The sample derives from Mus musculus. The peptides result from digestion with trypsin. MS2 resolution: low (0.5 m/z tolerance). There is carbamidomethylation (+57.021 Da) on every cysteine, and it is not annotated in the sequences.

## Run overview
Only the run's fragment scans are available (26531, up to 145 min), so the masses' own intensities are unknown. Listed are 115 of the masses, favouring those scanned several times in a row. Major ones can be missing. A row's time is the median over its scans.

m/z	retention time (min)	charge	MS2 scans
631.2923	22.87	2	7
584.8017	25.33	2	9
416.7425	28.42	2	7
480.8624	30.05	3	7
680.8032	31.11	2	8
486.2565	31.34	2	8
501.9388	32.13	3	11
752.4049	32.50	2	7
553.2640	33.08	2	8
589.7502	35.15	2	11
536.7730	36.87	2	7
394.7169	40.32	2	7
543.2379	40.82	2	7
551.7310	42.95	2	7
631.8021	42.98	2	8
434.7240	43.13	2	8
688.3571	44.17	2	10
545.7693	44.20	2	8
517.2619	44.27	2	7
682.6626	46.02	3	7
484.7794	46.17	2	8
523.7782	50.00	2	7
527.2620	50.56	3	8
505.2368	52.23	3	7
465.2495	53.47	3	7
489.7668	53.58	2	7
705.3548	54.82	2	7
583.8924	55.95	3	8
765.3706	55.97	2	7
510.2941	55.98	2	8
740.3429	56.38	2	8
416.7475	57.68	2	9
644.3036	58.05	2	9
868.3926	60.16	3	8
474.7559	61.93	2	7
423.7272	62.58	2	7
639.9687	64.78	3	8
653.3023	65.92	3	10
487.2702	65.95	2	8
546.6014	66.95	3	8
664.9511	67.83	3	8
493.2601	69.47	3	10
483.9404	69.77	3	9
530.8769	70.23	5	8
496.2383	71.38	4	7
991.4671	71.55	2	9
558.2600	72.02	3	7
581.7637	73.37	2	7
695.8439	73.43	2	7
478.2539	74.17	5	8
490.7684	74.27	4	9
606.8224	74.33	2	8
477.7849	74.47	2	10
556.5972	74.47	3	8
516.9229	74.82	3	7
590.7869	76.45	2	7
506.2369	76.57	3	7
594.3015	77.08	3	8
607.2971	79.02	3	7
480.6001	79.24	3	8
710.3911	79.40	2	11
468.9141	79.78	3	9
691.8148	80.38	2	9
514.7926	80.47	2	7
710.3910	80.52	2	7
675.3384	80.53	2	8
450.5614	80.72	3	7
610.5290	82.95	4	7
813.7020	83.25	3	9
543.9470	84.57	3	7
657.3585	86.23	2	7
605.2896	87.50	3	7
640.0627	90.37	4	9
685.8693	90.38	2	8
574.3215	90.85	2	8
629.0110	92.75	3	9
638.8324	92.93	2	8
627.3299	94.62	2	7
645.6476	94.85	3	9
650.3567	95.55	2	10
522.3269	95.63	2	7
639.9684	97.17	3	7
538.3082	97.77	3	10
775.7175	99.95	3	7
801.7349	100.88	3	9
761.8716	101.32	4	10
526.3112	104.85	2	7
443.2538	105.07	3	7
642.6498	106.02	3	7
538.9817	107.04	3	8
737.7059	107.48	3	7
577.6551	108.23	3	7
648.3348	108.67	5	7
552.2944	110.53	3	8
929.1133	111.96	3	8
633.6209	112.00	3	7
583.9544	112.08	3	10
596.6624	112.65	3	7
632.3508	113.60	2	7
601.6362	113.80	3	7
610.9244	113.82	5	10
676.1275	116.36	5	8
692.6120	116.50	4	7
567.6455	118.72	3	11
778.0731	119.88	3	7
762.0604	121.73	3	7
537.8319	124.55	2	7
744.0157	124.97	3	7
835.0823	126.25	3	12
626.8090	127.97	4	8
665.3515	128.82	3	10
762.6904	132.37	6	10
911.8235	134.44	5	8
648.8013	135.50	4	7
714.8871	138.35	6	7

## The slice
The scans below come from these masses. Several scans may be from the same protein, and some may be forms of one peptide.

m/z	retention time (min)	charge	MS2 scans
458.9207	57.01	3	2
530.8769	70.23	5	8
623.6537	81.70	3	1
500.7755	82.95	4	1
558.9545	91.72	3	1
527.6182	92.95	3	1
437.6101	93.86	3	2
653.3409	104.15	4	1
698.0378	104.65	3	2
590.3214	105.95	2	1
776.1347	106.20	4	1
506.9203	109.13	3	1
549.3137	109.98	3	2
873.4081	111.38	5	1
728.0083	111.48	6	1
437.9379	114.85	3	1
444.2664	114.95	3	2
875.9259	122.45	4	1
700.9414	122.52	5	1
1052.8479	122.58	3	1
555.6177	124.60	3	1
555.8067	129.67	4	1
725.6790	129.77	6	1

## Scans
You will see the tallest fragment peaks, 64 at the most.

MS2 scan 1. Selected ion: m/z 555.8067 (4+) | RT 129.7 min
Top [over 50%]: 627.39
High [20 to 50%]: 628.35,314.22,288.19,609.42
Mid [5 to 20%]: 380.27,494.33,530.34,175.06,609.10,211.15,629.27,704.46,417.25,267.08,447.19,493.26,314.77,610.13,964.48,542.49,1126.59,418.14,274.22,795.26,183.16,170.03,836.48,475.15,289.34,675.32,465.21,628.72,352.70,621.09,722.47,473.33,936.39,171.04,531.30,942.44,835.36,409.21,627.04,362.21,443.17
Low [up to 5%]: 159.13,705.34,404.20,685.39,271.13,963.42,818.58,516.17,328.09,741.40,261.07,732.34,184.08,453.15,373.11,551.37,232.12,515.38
Peak annotations:
175.06,y1 +R
288.19,y2 +I
417.25,y3 +E
530.34,y4 +L
627.39,y5 +P
314.22,y5++
1126.59,y10
267.08,b2 +HE
380.27,b3 +I
493.26,b4 +I
835.36,b7 +QTL
963.42,b8 +Q
271.13,y2-NH3
609.42,y5-H2O
836.48,y7-NH3
531.30,y4 M+1
628.35,y5 M+1
Candidate peptides:
* HEIIQTLQMTDGLIPLEIR | 99%
Source protein: Methanethiol oxidase (Selenbp1, P17563) (or a close relative)

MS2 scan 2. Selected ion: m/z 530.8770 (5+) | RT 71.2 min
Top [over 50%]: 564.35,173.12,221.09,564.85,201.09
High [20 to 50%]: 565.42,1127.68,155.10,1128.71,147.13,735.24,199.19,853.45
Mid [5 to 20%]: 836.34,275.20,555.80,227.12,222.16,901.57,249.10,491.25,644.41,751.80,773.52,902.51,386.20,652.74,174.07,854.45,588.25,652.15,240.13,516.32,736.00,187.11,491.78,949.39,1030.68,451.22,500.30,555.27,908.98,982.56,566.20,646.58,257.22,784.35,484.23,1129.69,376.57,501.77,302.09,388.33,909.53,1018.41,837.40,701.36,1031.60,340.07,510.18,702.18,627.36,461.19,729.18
Peak annotations: none made
Candidate peptides: no reliable match

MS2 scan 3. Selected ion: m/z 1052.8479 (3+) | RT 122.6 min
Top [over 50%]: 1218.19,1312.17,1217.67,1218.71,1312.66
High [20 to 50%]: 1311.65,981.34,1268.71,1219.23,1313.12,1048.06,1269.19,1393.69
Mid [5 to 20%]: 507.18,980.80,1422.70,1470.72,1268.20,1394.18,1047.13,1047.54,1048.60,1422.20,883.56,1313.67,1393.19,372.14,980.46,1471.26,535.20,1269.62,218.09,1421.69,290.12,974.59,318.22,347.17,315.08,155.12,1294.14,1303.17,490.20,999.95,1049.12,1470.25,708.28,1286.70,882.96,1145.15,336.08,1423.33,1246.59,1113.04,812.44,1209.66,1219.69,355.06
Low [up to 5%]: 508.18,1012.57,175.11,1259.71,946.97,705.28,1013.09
Peak annotations:
175.11,y1 +R
708.28,y5
882.96,y14++
946.97,y15++ +K
1012.57,y16++ +M
1048.06,y17++ +A
1113.04,y18++ +E
1217.67,y20++ +PL
812.44,y20+++
1268.20,y21++ +T
1312.17,y22++ +S
1393.69,y23++ +Y
1422.20,y24++ +G
1470.72,y25++ +P
218.09,b2 +CG
315.08,b3 +P
372.14,b4 +G
535.20,b5 +Y
981.34,b18++
705.28,b7-H2O
1246.59,b12-H2O
507.18,a5
1047.13,p-H2O+++
Candidate peptides:
* CGPGYSTPLEAMKGPREEIVYLPCIYR | 99%
Source protein: Methanethiol oxidase (Selenbp1, P17563)

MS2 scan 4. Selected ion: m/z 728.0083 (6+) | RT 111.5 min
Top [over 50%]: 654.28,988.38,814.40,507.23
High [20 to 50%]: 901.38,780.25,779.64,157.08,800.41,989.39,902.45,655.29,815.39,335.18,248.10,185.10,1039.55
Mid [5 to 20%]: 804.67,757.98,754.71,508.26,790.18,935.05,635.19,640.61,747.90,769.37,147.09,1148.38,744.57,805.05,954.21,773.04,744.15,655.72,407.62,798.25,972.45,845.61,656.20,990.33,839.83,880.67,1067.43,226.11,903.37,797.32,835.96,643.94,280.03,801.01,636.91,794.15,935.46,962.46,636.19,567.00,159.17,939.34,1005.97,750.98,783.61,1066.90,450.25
Peak annotations:
147.09,y1 +K
248.10,y2 +T
335.18,y3 +S
450.25,y4 +D
507.23,y5 +G
654.28,y6 +F
814.40,y7 +C
407.62,y7++
901.38,y8 +S
988.38,y9 +S
1148.38,y10 +C
185.10,b2 +SP
769.37,b13++
797.32,y7-NH3
157.08,a2
159.17,imm. W
508.26,y5 M+1
655.29,y6 M+1
815.39,y7 M+1
902.45,y8 M+1
989.39,y9 M+1
Candidate peptides:
* SPQYSQVIHRLPMPYLKDELHHSGWNTCSSCFGDSTK | 90%
Source protein: Methanethiol oxidase (Selenbp1, P17563) (or a close relative)

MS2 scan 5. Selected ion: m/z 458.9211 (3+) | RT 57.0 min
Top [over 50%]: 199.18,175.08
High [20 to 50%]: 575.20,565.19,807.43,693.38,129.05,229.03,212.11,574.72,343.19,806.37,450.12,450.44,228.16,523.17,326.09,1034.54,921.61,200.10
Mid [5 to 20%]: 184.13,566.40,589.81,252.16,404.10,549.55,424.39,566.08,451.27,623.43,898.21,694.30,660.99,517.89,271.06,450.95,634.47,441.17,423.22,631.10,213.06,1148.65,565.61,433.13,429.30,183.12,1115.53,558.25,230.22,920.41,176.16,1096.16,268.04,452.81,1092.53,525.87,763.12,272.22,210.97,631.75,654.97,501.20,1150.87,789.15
Peak annotations:
175.08,y1 +R
450.12,y3 +FQ
565.19,y4 +D
693.38,y5 +K
806.37,y6 +L
404.10,y6++
920.41,y7 +N
1034.54,y8 +N
517.89,y8++
1148.65,y9 +N
575.20,y9++
631.75,y10++ +I
433.13,y3-NH3
199.18,a2
694.30,y5 M+1
Candidate peptides:
* IINNNLKDFQR | 99%
Source protein: Coagulation factor V (F5, O88783)

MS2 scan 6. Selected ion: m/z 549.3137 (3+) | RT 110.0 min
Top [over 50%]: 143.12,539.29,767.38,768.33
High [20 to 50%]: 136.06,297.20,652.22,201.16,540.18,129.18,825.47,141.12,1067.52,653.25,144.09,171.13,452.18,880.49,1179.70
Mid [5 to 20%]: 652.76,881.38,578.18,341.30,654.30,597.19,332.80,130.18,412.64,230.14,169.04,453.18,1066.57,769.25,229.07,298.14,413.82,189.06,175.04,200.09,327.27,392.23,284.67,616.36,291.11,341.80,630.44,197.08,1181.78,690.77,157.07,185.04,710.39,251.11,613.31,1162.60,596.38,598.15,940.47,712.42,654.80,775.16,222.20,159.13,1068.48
Peak annotations:
175.04,y1 +R
452.18,y3 +YN
539.29,y4 +S
652.22,y5 +L
767.38,y6 +D
880.49,y7 +L
1066.57,y9 +SV
1179.70,y10 +L
171.13,b2 +GL
1162.60,y10-NH3
143.12,a2
136.06,imm. Y
Candidate peptides:
* GLPAKLSVLDLSYNR | 99%
Source protein: Monocyte differentiation antigen CD14 (Cd14, P10810)

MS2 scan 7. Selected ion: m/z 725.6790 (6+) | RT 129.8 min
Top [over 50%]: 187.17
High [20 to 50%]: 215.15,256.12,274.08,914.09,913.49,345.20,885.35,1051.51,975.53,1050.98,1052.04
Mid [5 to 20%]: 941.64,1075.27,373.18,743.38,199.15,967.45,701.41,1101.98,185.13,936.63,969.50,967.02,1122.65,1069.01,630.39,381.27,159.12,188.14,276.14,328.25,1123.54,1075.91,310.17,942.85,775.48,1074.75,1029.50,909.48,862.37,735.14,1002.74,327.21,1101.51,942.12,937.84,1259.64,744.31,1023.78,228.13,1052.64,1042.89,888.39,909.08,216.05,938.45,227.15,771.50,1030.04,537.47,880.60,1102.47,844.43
Peak annotations:
381.27,y3 +SFK
862.37,y7
975.53,y8 +L
1122.65,y9 +F
1259.64,y10 +H
630.39,y10++
743.38,y12++ +PE
938.45,y15++ +EFN
1050.98,y17++ +PQ
1101.51,y18++ +T
936.63,y23+++
1029.50,y25+++ +YD
159.12,b2 +GT
274.08,b3 +D
373.18,b4 +V
187.17,b4++
1074.75,b19++
276.14,y2-H2O
844.43,y7-H2O
256.12,b3-H2O
909.48,b9-H2O
345.20,a4
1123.54,y9 M+1
Candidate peptides:
* GTDVITLLNTVHYDSDQFKTPQEFNPEHFLDDNHSFK | 90%
Source protein: Cytochrome P450 2F2 (Cyp2f2, P33267)

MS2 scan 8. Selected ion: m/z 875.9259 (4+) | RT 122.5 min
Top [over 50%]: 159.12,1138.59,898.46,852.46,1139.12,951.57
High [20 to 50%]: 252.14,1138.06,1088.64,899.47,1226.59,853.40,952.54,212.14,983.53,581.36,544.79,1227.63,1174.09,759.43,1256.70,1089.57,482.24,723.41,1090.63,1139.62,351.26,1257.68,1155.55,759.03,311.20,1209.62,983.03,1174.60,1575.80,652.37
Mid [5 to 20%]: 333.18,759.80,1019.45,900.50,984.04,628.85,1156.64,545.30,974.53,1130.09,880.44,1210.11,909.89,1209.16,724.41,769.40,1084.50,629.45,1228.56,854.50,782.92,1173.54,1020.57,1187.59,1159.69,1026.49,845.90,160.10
Peak annotations:
652.37,y6
723.41,y7 +A
852.46,y8 +E
951.57,y9 +V
1088.64,y10 +H
544.79,y10++
1159.69,y11 +A
1256.70,y12 +P
628.85,y12++
845.90,y16++
909.89,y17++ +K
983.03,y18++ +F
1138.06,y21++ +PNV
1173.54,y22++ +A
782.92,y22+++
1209.16,y23++ +A
1575.80,y29++
252.14,b2 +HN
351.26,b3 +V
581.36,b5 +MV
769.40,b7 +ST
898.46,b8 +E
1084.50,b9 +W
1155.55,b10 +A
1226.59,b11 +A
333.18,b3-H2O
880.44,b8-H2O
482.24,y4 or b4
759.43,y21+++ or y14++
159.12,imm. W
724.41,y7 M+1
853.40,y8 M+1
899.47,b8 M+1
952.54,y9 M+1
1156.64,b10 M+1
1227.63,b11 M+1
1257.68,y12 M+1
Candidate peptides:
* HNVMVSTEWAAPNVFKDGFNPAHVEAGLYGSR | 99%
Source protein: Methanethiol oxidase (Selenbp1, P17563) (or a close relative)

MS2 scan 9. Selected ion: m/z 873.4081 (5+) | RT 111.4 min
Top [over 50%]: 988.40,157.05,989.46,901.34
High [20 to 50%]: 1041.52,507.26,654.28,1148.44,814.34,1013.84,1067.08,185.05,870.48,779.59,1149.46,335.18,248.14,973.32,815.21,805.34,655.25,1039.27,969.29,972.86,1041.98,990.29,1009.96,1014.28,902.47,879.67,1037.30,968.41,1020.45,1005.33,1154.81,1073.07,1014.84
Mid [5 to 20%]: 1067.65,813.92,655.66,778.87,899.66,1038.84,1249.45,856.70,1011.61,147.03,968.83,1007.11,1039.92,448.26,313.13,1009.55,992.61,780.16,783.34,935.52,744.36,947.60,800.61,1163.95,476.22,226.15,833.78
The same neutral mass as scan 4, in a different charge state and at about the same time. Shared peaks include scan 4's y2, y3, y5, y6, y7, y8, y9 and y10.
Peak annotations:
147.03,y1 +K
248.14,y2 +T
335.18,y3 +S
507.26,y5 +GD
654.28,y6 +F
814.34,y7 +C
901.34,y8 +S
988.40,y9 +S
1148.44,y10 +C
1249.45,y11 +T
185.05,b2 +SP
313.13,b3 +Q
476.22,b4 +Y
899.66,b15++
157.05,a2
815.21,y7 M+1
902.47,y8 M+1
989.46,y9 M+1
1149.46,y10 M+1
Candidate peptides:
* SPQYSQVIHRLPMPYLKDELHHSGWNTCSSCFGDSTK | 90%
Source protein: Methanethiol oxidase (Selenbp1, P17563) (or a close relative)

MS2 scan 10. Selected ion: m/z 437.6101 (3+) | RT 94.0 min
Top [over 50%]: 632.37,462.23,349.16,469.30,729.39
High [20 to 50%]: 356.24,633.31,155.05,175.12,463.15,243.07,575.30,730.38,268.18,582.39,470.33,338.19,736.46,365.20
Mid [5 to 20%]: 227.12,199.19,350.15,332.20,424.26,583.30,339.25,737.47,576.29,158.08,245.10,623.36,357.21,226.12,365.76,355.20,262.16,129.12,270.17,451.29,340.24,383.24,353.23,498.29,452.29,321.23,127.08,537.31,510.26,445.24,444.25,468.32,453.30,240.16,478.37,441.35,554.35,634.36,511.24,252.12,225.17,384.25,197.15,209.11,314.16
Peak annotations:
175.12,y1 +R
262.16,y2 +S
349.16,y3 +S
462.23,y4 +I
575.30,y5 +L
632.37,y6 +G
729.39,y7 +P
365.20,y7++
478.37,y9++ +IL
243.07,b2 +NK
356.24,b3 +L
469.30,b4 +I
582.39,b5 +L
736.46,b7 +PG
158.08,y1-NH3
245.10,y2-NH3
444.25,y4-H2O
445.24,y4-NH3
225.17,b2-H2O
226.12,b2-NH3
338.19,b3-H2O
451.29,b4-H2O
441.35,a4
554.35,a5
350.15,y3 M+1
357.21,b3 M+1
463.15,y4 M+1
470.33,b4 M+1
576.29,y5 M+1
633.31,y6 M+1
730.38,y7 M+1
Candidate peptides:
* NKLILPGLISSR | 99%
Source protein: Methanethiol oxidase (Selenbp1, P17563) (or a close relative)

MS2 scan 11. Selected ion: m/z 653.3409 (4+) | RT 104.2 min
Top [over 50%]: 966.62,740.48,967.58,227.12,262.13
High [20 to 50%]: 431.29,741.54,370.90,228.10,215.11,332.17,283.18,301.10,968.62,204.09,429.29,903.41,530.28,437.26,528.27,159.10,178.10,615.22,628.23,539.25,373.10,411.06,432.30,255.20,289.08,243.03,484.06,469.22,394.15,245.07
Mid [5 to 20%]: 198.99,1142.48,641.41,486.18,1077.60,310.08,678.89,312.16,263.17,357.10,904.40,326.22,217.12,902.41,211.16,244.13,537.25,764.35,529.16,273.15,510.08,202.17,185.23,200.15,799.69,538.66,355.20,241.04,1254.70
Peak annotations:
204.09,y2 +GK
332.17,y3 +K
431.29,y4 +V
530.28,y5 +V
740.48,y7 +PL
370.90,y7++
966.62,y9 +PE
1254.70,y11 +CQ
799.69,y14++ +ELT
202.17,b3 +GGS
301.10,b4 +V
429.29,b5 +Q
215.11,b5++
528.27,b6 +V
641.41,b7 +L
1142.48,b11
1077.60,y10-NH3
283.18,b4-H2O
273.15,a4
741.54,y7 M+1
Candidate peptides:
* GGSVQVLEDQELTCQPEPLVVKGK | 99%
Source protein: Methanethiol oxidase (Selenbp1, P17563) (or a close relative)

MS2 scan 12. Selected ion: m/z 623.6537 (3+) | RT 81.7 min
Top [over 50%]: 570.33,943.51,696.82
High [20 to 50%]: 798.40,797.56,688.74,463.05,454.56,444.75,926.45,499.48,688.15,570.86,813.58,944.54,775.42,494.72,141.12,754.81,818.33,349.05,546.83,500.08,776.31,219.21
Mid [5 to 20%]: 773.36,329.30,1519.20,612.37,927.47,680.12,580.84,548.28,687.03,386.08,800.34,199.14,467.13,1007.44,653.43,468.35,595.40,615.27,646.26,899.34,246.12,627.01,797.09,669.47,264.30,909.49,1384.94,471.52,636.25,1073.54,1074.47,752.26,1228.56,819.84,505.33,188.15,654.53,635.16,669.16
Peak annotations:
246.12,y2 +AR
188.15,y3++ +E
688.15,y6 +ALE
775.42,y7 +S
943.51,y9 +PA
386.08,b3 +DRN
499.48,b4 +L
570.33,b5 +A
669.47,b6 +V
797.56,b7 +Q
926.45,b8 +E
548.28,b10++ +PA
627.01,b12++ +SA
927.47,b8 M+1
944.54,y9 M+1
Candidate peptides:
* DRNLAVQEPASALEEAR | 99%
Source protein: Origin recognition complex subunit 1 (Orc1, Q9Z1N2)

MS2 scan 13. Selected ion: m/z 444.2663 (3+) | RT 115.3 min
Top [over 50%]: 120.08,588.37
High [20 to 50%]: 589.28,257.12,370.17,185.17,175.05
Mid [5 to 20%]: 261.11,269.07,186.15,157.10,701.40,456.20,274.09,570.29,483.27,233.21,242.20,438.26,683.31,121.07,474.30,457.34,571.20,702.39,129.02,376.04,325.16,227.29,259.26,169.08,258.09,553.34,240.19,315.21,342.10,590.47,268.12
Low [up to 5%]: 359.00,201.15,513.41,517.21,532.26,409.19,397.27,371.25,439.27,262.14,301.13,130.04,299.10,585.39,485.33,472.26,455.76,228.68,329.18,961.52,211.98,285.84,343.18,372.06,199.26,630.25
Peak annotations:
175.05,y1 +R
274.09,y2 +V
474.30,y4 +SI
588.37,y6 +GG
701.40,y7 +L
961.52,y9 +IF
185.17,b2 +LA
242.20,b3 +G
370.17,b4 +Q
483.27,b5 +I
630.25,b6 +F
257.12,y2-NH3
456.20,y4-H2O
157.10,a2 or y1-H2O
438.26,p-H2O+++
120.08,imm. F
371.25,b4 M+1
702.39,y7 M+1
Candidate peptides:
* LAGQIFLGGSIVR | 99%
Source protein: Methanethiol oxidase (Selenbp1, P17563)

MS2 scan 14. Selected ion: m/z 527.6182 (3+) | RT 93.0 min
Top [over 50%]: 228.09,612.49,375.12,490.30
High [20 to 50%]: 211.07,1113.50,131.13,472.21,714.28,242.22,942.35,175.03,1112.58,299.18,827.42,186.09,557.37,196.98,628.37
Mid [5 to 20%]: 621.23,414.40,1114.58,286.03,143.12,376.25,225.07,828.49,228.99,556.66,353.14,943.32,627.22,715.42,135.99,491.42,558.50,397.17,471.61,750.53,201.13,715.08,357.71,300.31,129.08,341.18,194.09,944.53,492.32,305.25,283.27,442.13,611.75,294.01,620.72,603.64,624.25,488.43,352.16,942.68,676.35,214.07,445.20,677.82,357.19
Peak annotations:
175.03,y1 +R
375.12,y3 +SL
490.30,y4 +N(+0.98)
627.22,y5 +H
714.28,y6 +S
357.71,y6++
827.42,y7 +L
942.35,y8 +D
472.21,y8++
1112.58,y10 +GL
556.66,y10++
620.72,y11++ +Q
677.82,y12++ +L
228.09,b2 +VQ
341.18,b3 +L
603.64,b11++
357.19,y3-H2O
211.07,b2-NH3
414.40,y7++ or y11+++
376.25,y3 M+1
491.42,y4 M+1
828.49,y7 M+1
Candidate peptides:
* VQLQGLDLSHN(+0.98)SLR | 98%
Source protein: Monocyte differentiation antigen CD14 (Cd14, P10810)

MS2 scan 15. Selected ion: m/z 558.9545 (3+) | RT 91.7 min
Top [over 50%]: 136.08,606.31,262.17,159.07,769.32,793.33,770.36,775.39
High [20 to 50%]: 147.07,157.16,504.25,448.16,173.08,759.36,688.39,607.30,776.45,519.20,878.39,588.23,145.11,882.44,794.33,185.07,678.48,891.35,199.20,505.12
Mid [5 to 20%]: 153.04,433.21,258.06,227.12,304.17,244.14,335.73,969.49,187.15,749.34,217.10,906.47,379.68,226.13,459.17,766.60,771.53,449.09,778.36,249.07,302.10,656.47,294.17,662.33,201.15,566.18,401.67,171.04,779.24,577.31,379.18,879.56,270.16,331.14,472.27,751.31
Peak annotations:
147.07,y1 +K
262.17,y2 +D
448.16,y3 +W
519.20,y4 +A
606.31,y5 +S
769.32,y6 +Y
882.44,y7 +L
969.49,y8 +S
270.16,b2 +RL
433.21,b3 +Y
217.10,b3++
504.25,b4 +A
793.33,b7 +TTS
906.47,b8 +L
244.14,y2-H2O
688.39,b6-H2O
775.39,b7-H2O
577.31,a5 or y10-H2O++
588.23,y5-H2O or b5-NH3
136.08,imm. Y
159.07,imm. W
449.09,y3 M+1
607.30,y5 M+1
776.45,b7-H2O M+1
794.33,b7 M+1
Candidate peptides:
* RLYATTSLYSAWDK | 99%
Source protein: Methanethiol oxidase (Selenbp1, P17563)

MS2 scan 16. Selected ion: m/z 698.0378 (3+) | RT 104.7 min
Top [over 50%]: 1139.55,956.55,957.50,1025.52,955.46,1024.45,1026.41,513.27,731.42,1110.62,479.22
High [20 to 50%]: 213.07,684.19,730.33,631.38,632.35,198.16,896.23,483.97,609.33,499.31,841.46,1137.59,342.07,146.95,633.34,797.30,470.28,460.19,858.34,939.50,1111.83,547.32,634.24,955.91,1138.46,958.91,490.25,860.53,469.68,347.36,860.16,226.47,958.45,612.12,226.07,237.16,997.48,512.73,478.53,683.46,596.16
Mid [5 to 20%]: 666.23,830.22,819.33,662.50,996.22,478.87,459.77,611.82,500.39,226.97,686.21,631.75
Peak annotations:
146.95,y1 +K
347.36,y3 +SL
460.19,y4 +L
631.38,y6 +GN
730.33,y7 +V
858.34,y8 +Q
955.46,y9 +P
478.53,y9++
797.30,y15++
499.31,b4
596.16,b5 +P
683.46,b6 +S
342.07,b6++
1024.45,b9 +PDE
512.73,b9++
1137.59,b10 +L
731.42,b13++ +PQV
666.23,b6-NH3
1138.46,b10 M+1
Candidate peptides:
* LDRNPSPDELPQVGNLSLK | 99%
Source protein: Monocyte differentiation antigen CD14 (Cd14, P10810)

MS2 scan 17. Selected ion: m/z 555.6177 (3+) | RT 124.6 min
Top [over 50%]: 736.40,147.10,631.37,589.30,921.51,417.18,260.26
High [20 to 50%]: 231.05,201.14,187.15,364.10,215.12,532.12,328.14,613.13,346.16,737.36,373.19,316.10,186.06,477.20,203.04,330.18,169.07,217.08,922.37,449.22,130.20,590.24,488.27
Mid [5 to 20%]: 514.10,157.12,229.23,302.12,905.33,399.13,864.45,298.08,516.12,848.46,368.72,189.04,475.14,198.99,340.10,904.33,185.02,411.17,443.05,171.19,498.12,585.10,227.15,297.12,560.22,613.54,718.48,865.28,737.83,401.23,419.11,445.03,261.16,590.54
Peak annotations:
147.10,y1 +K
260.26,y2 +I
373.19,y3 +I
488.27,y4 +D
589.30,y5 +T
736.40,y6 +F
368.72,y6++
864.45,y7 +Q
921.51,y8 +G
215.12,b2 +VD
316.10,b3 +T
516.12,b5 +EA
631.37,b6 +D
401.23,b8++ +LG
187.15,a2 or y3++
590.24,y5 M+1
737.36,y6 M+1
865.28,y7 M+1
922.37,y8 M+1
Candidate peptides:
* VDTEADLGQFTDIIK | 99%
Source protein: Monocyte differentiation antigen CD14 (Cd14, P10810)

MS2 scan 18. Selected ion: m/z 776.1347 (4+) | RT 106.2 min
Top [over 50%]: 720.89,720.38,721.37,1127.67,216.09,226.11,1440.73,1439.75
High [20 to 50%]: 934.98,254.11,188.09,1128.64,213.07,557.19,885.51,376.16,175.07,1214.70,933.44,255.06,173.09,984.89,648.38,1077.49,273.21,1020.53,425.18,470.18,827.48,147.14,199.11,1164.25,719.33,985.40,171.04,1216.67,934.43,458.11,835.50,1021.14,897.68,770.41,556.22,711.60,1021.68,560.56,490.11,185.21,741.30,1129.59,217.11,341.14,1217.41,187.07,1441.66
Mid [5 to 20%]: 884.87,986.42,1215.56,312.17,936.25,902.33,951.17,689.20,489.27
Peak annotations:
175.07,y1 +R
312.17,y2 +H
425.18,y3 +I
213.07,y3++
902.33,y7
1127.67,y9 +PQ
1214.70,y10 +S
1439.75,y12 +PK
720.38,y12++
827.48,y14++ +VD
884.87,y15++ +D
934.98,y16++ +V
984.89,y17++ +T
1020.53,y18++ +A
1077.49,y19++ +L
216.09,b2 +NT
273.21,b3 +G
199.11,b2-NH3
556.22,b6-H2O
188.09,a2
1217.41,b12-NH3 or b23-NH3++
1128.64,y9 M+1
1215.56,y10 M+1
1440.73,y12 M+1
Candidate peptides:
* NTGTEAPDYLATVDVDPKSPQYSQVIHR | 99%
Source protein: Methanethiol oxidase (Selenbp1, P17563) (or a close relative)

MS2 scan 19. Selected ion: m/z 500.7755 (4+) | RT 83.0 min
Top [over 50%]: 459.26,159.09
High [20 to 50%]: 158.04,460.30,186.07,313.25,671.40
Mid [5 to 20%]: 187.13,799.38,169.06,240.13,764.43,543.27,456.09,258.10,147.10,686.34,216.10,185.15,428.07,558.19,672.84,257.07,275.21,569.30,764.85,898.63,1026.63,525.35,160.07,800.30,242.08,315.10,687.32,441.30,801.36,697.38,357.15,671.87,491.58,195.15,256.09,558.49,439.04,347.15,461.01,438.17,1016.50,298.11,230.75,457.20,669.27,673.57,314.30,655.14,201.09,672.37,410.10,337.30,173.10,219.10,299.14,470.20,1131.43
Peak annotations:
147.10,y1 +K
275.21,y2 +K
459.26,y4 +PS
558.19,y5 +V
686.34,y6 +Q
799.38,y7 +I
898.63,y8 +V
1026.63,y9 +K
671.40,y12++ +SVE
764.43,y13++ +W
186.07,b2 +NA
315.10,b3 +E
257.07,y2-H2O
258.10,y2-NH3
441.30,y4-H2O
669.27,y6-NH3
569.30,y10-H2O++
169.06,b2-NH3
298.11,b3-NH3
456.09,b5-NH3
158.04,a2
159.09,imm. W
460.30,y4 M+1
800.30,y7 M+1
Candidate peptides:
* NAEGTWSVEKVIQVPSKK | 99%
Source protein: Methanethiol oxidase (Selenbp1, P17563)

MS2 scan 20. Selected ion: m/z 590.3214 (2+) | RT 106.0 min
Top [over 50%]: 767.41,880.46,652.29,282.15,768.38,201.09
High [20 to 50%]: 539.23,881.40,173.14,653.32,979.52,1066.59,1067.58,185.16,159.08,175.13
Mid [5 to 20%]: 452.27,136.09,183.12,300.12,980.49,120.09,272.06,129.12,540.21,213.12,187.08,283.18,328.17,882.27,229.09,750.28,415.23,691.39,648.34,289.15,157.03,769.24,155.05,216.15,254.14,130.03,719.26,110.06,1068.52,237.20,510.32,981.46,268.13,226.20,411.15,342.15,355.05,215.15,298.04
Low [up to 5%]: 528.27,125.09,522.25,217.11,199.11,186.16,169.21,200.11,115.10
Against scan 6, this peptide measures about 466.29 Da lighter. The peaks in common include scan 6's y1, y3, y4, y5, y6, y7 and y9.
Peak annotations:
175.13,y1 +R
289.15,y2 +N
452.27,y3 +Y
539.23,y4 +S
652.29,y5 +L
767.41,y6 +D
880.46,y7 +L
979.52,y8 +V
1066.59,y9 +S
201.09,b2 +LS
300.12,b3 +V
528.27,b5 +LD
157.03,y1-H2O
522.25,y4-NH3
750.28,y6-NH3
183.12,b2-H2O
282.15,b3-H2O
510.32,b5-H2O
173.14,a2
272.06,y2-NH3 or a3
136.09,imm. Y
540.21,y4 M+1
653.32,y5 M+1
768.38,y6 M+1
881.40,y7 M+1
980.49,y8 M+1
Candidate peptides:
* LSVLDLSYNR | 99%
Source protein: Monocyte differentiation antigen CD14 (Cd14, P10810)

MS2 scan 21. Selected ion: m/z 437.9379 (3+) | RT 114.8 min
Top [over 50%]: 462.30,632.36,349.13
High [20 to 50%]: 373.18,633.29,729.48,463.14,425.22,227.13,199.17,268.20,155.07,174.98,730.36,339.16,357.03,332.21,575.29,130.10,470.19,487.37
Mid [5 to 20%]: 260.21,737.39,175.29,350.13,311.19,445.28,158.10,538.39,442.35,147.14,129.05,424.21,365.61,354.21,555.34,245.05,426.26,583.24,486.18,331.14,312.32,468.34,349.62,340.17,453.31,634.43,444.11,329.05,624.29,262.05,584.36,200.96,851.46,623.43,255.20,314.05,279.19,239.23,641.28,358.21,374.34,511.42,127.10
Against scan 10, the neutral mass is about 0.98 Da heavier. Recurring here: that scan's y1, y2, y3, y4, y5, y6 and y7.
Peak annotations:
174.98,y1 +R
262.05,y2 +S
349.13,y3 +S
462.30,y4 +I
575.29,y5 +L
632.36,y6 +G
729.48,y7 +P
357.03,b3 +N(+0.98)KL
470.19,b4 +I
583.24,b5 +L
737.39,b7 +PG
245.05,y2-NH3
331.14,y3-H2O
339.16,b3-H2O
358.21,b3 M+1
463.14,y4 M+1
633.29,y6 M+1
Candidate peptides:
* N(+0.98)KLILPGLISSR | 90%
Source protein: Methanethiol oxidase (Selenbp1, P17563) (or a close relative)

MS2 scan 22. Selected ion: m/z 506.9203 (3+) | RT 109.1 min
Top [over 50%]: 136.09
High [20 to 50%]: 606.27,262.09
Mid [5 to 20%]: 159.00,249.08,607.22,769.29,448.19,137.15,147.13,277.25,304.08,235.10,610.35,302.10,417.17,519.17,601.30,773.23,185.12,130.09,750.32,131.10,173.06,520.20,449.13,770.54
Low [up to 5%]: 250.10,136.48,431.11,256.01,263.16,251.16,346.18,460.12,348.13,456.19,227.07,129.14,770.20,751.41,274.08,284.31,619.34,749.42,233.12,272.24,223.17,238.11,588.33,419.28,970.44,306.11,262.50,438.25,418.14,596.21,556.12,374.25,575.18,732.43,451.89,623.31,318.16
Compared with scan 15, the neutral mass is about 156.10 Da lighter. Recurring here: that scan's y1, y2, y3, y4, y5 and y6. Shifted by that mass: scan 15's b3 to 277.25 (b2 here), b4 to 348.13 (b3 here), b8 to 750.32 (b7 here).
Peak annotations:
147.13,y1 +K
262.09,y2 +D
448.19,y3 +W
519.17,y4 +A
606.27,y5 +S
304.08,y5++
769.29,y6 +Y
277.25,b2 +LY
348.13,b3 +A
750.32,b7
130.09,y1-NH3
249.08,a2
136.09,imm. Y
159.00,imm. W
607.22,y5 M+1
770.20,y6 M+1
Candidate peptides:
* LYATTSLYSAWDK | 99%
Source protein: Methanethiol oxidase (Selenbp1, P17563)

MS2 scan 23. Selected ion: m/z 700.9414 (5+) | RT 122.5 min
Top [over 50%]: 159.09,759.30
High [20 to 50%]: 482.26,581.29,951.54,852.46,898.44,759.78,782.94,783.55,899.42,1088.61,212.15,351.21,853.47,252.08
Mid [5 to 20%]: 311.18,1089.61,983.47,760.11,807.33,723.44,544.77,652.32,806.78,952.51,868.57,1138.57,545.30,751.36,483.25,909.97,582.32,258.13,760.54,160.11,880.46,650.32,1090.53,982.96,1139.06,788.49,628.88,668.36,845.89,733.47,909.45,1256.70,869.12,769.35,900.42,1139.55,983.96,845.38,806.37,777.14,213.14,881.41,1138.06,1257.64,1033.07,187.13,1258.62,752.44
The same neutral mass as scan 8, at another charge and at about the same time. Recurring here: scan 8's y10, y10++, y12, y12++, y16++, y17++, y18++ and y21++.
Peak annotations:
652.32,y6
723.44,y7 +A
852.46,y8 +E
951.54,y9 +V
1088.61,y10 +H
544.77,y10++
1256.70,y12 +PA
628.88,y12++
845.89,y16++
909.45,y17++ +K
982.96,y18++ +F
1138.06,y21++ +PNV
806.78,y23+++ +AA
252.08,b2 +HN
351.21,b3 +V
581.29,b5 +MV
668.36,b6 +S
769.35,b7 +T
898.44,b8 +E
650.32,b6-H2O
751.36,b7-H2O
880.46,b8-H2O
482.26,y4 or b4
759.30,y21+++ or y14++
159.09,imm. W
582.32,b5 M+1
853.47,y8 M+1
899.42,b8 M+1
952.51,y9 M+1
1257.64,y12 M+1
Candidate peptides:
* HNVMVSTEWAAPNVFKDGFNPAHVEAGLYGSR | 99%
Source protein: Methanethiol oxidase (Selenbp1, P17563) (or a close relative)

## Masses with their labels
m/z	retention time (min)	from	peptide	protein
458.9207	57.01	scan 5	IINNNLKDFQR	F5
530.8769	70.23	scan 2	unknown	-
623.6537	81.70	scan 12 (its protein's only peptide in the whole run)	DRNLAVQEPASALEEAR	Orc1 (rests on one peptide)
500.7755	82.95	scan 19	NAEGTWSVEKVIQVPSKK	Selenbp1
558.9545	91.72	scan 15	RLYATTSLYSAWDK	Selenbp1
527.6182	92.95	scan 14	VQLQGLDLSHN(+0.98)SLR	Cd14
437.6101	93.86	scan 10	NKLILPGLISSR	Selenbp1 (or a close relative)
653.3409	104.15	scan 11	GGSVQVLEDQELTCQPEPLVVKGK	Selenbp1 (or a close relative)
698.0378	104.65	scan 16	LDRNPSPDELPQVGNLSLK	Cd14
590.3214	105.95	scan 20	LSVLDLSYNR	Cd14
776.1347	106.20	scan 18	NTGTEAPDYLATVDVDPKSPQYSQVIHR	Selenbp1 (or a close relative)
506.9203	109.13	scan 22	LYATTSLYSAWDK	Selenbp1
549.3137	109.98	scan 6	GLPAKLSVLDLSYNR	Cd14
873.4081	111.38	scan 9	SPQYSQVIHRLPMPYLKDELHHSGWNTCSSCFGDSTK	Selenbp1 (or a close relative)
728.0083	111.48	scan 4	SPQYSQVIHRLPMPYLKDELHHSGWNTCSSCFGDSTK	Selenbp1 (or a close relative)
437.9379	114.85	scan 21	N(+0.98)KLILPGLISSR	Selenbp1 (or a close relative)
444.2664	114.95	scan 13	LAGQIFLGGSIVR	Selenbp1
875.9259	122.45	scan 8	HNVMVSTEWAAPNVFKDGFNPAHVEAGLYGSR	Selenbp1 (or a close relative)
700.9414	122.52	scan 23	HNVMVSTEWAAPNVFKDGFNPAHVEAGLYGSR	Selenbp1 (or a close relative)
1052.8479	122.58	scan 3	CGPGYSTPLEAMKGPREEIVYLPCIYR	Selenbp1
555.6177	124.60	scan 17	VDTEADLGQFTDIIK	Cd14
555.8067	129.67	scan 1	HEIIQTLQMTDGLIPLEIR	Selenbp1 (or a close relative)
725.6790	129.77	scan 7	GTDVITLLNTVHYDSDQFKTPQEFNPEHFLDDNHSFK	Cyp2f2

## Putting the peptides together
- Scans 1, 3, 4, 8, 9, 10, 11, 13, 15, 18, 19, 21, 22 and 23: 11 peptides of Methanethiol oxidase (Selenbp1, P17563). These scans cover residues 8-89, 92-103, 196-227, 236-254, 280-297, 345-381 and 398-411 of its 472 residues. 6 of the peptides could also come from a close relative.
- Scans 6, 14, 16, 17 and 20: 5 peptides of Monocyte differentiation antigen CD14 (Cd14, P10810). These scans cover residues 69-83, 245-258 and 288-321 of its 366 residues.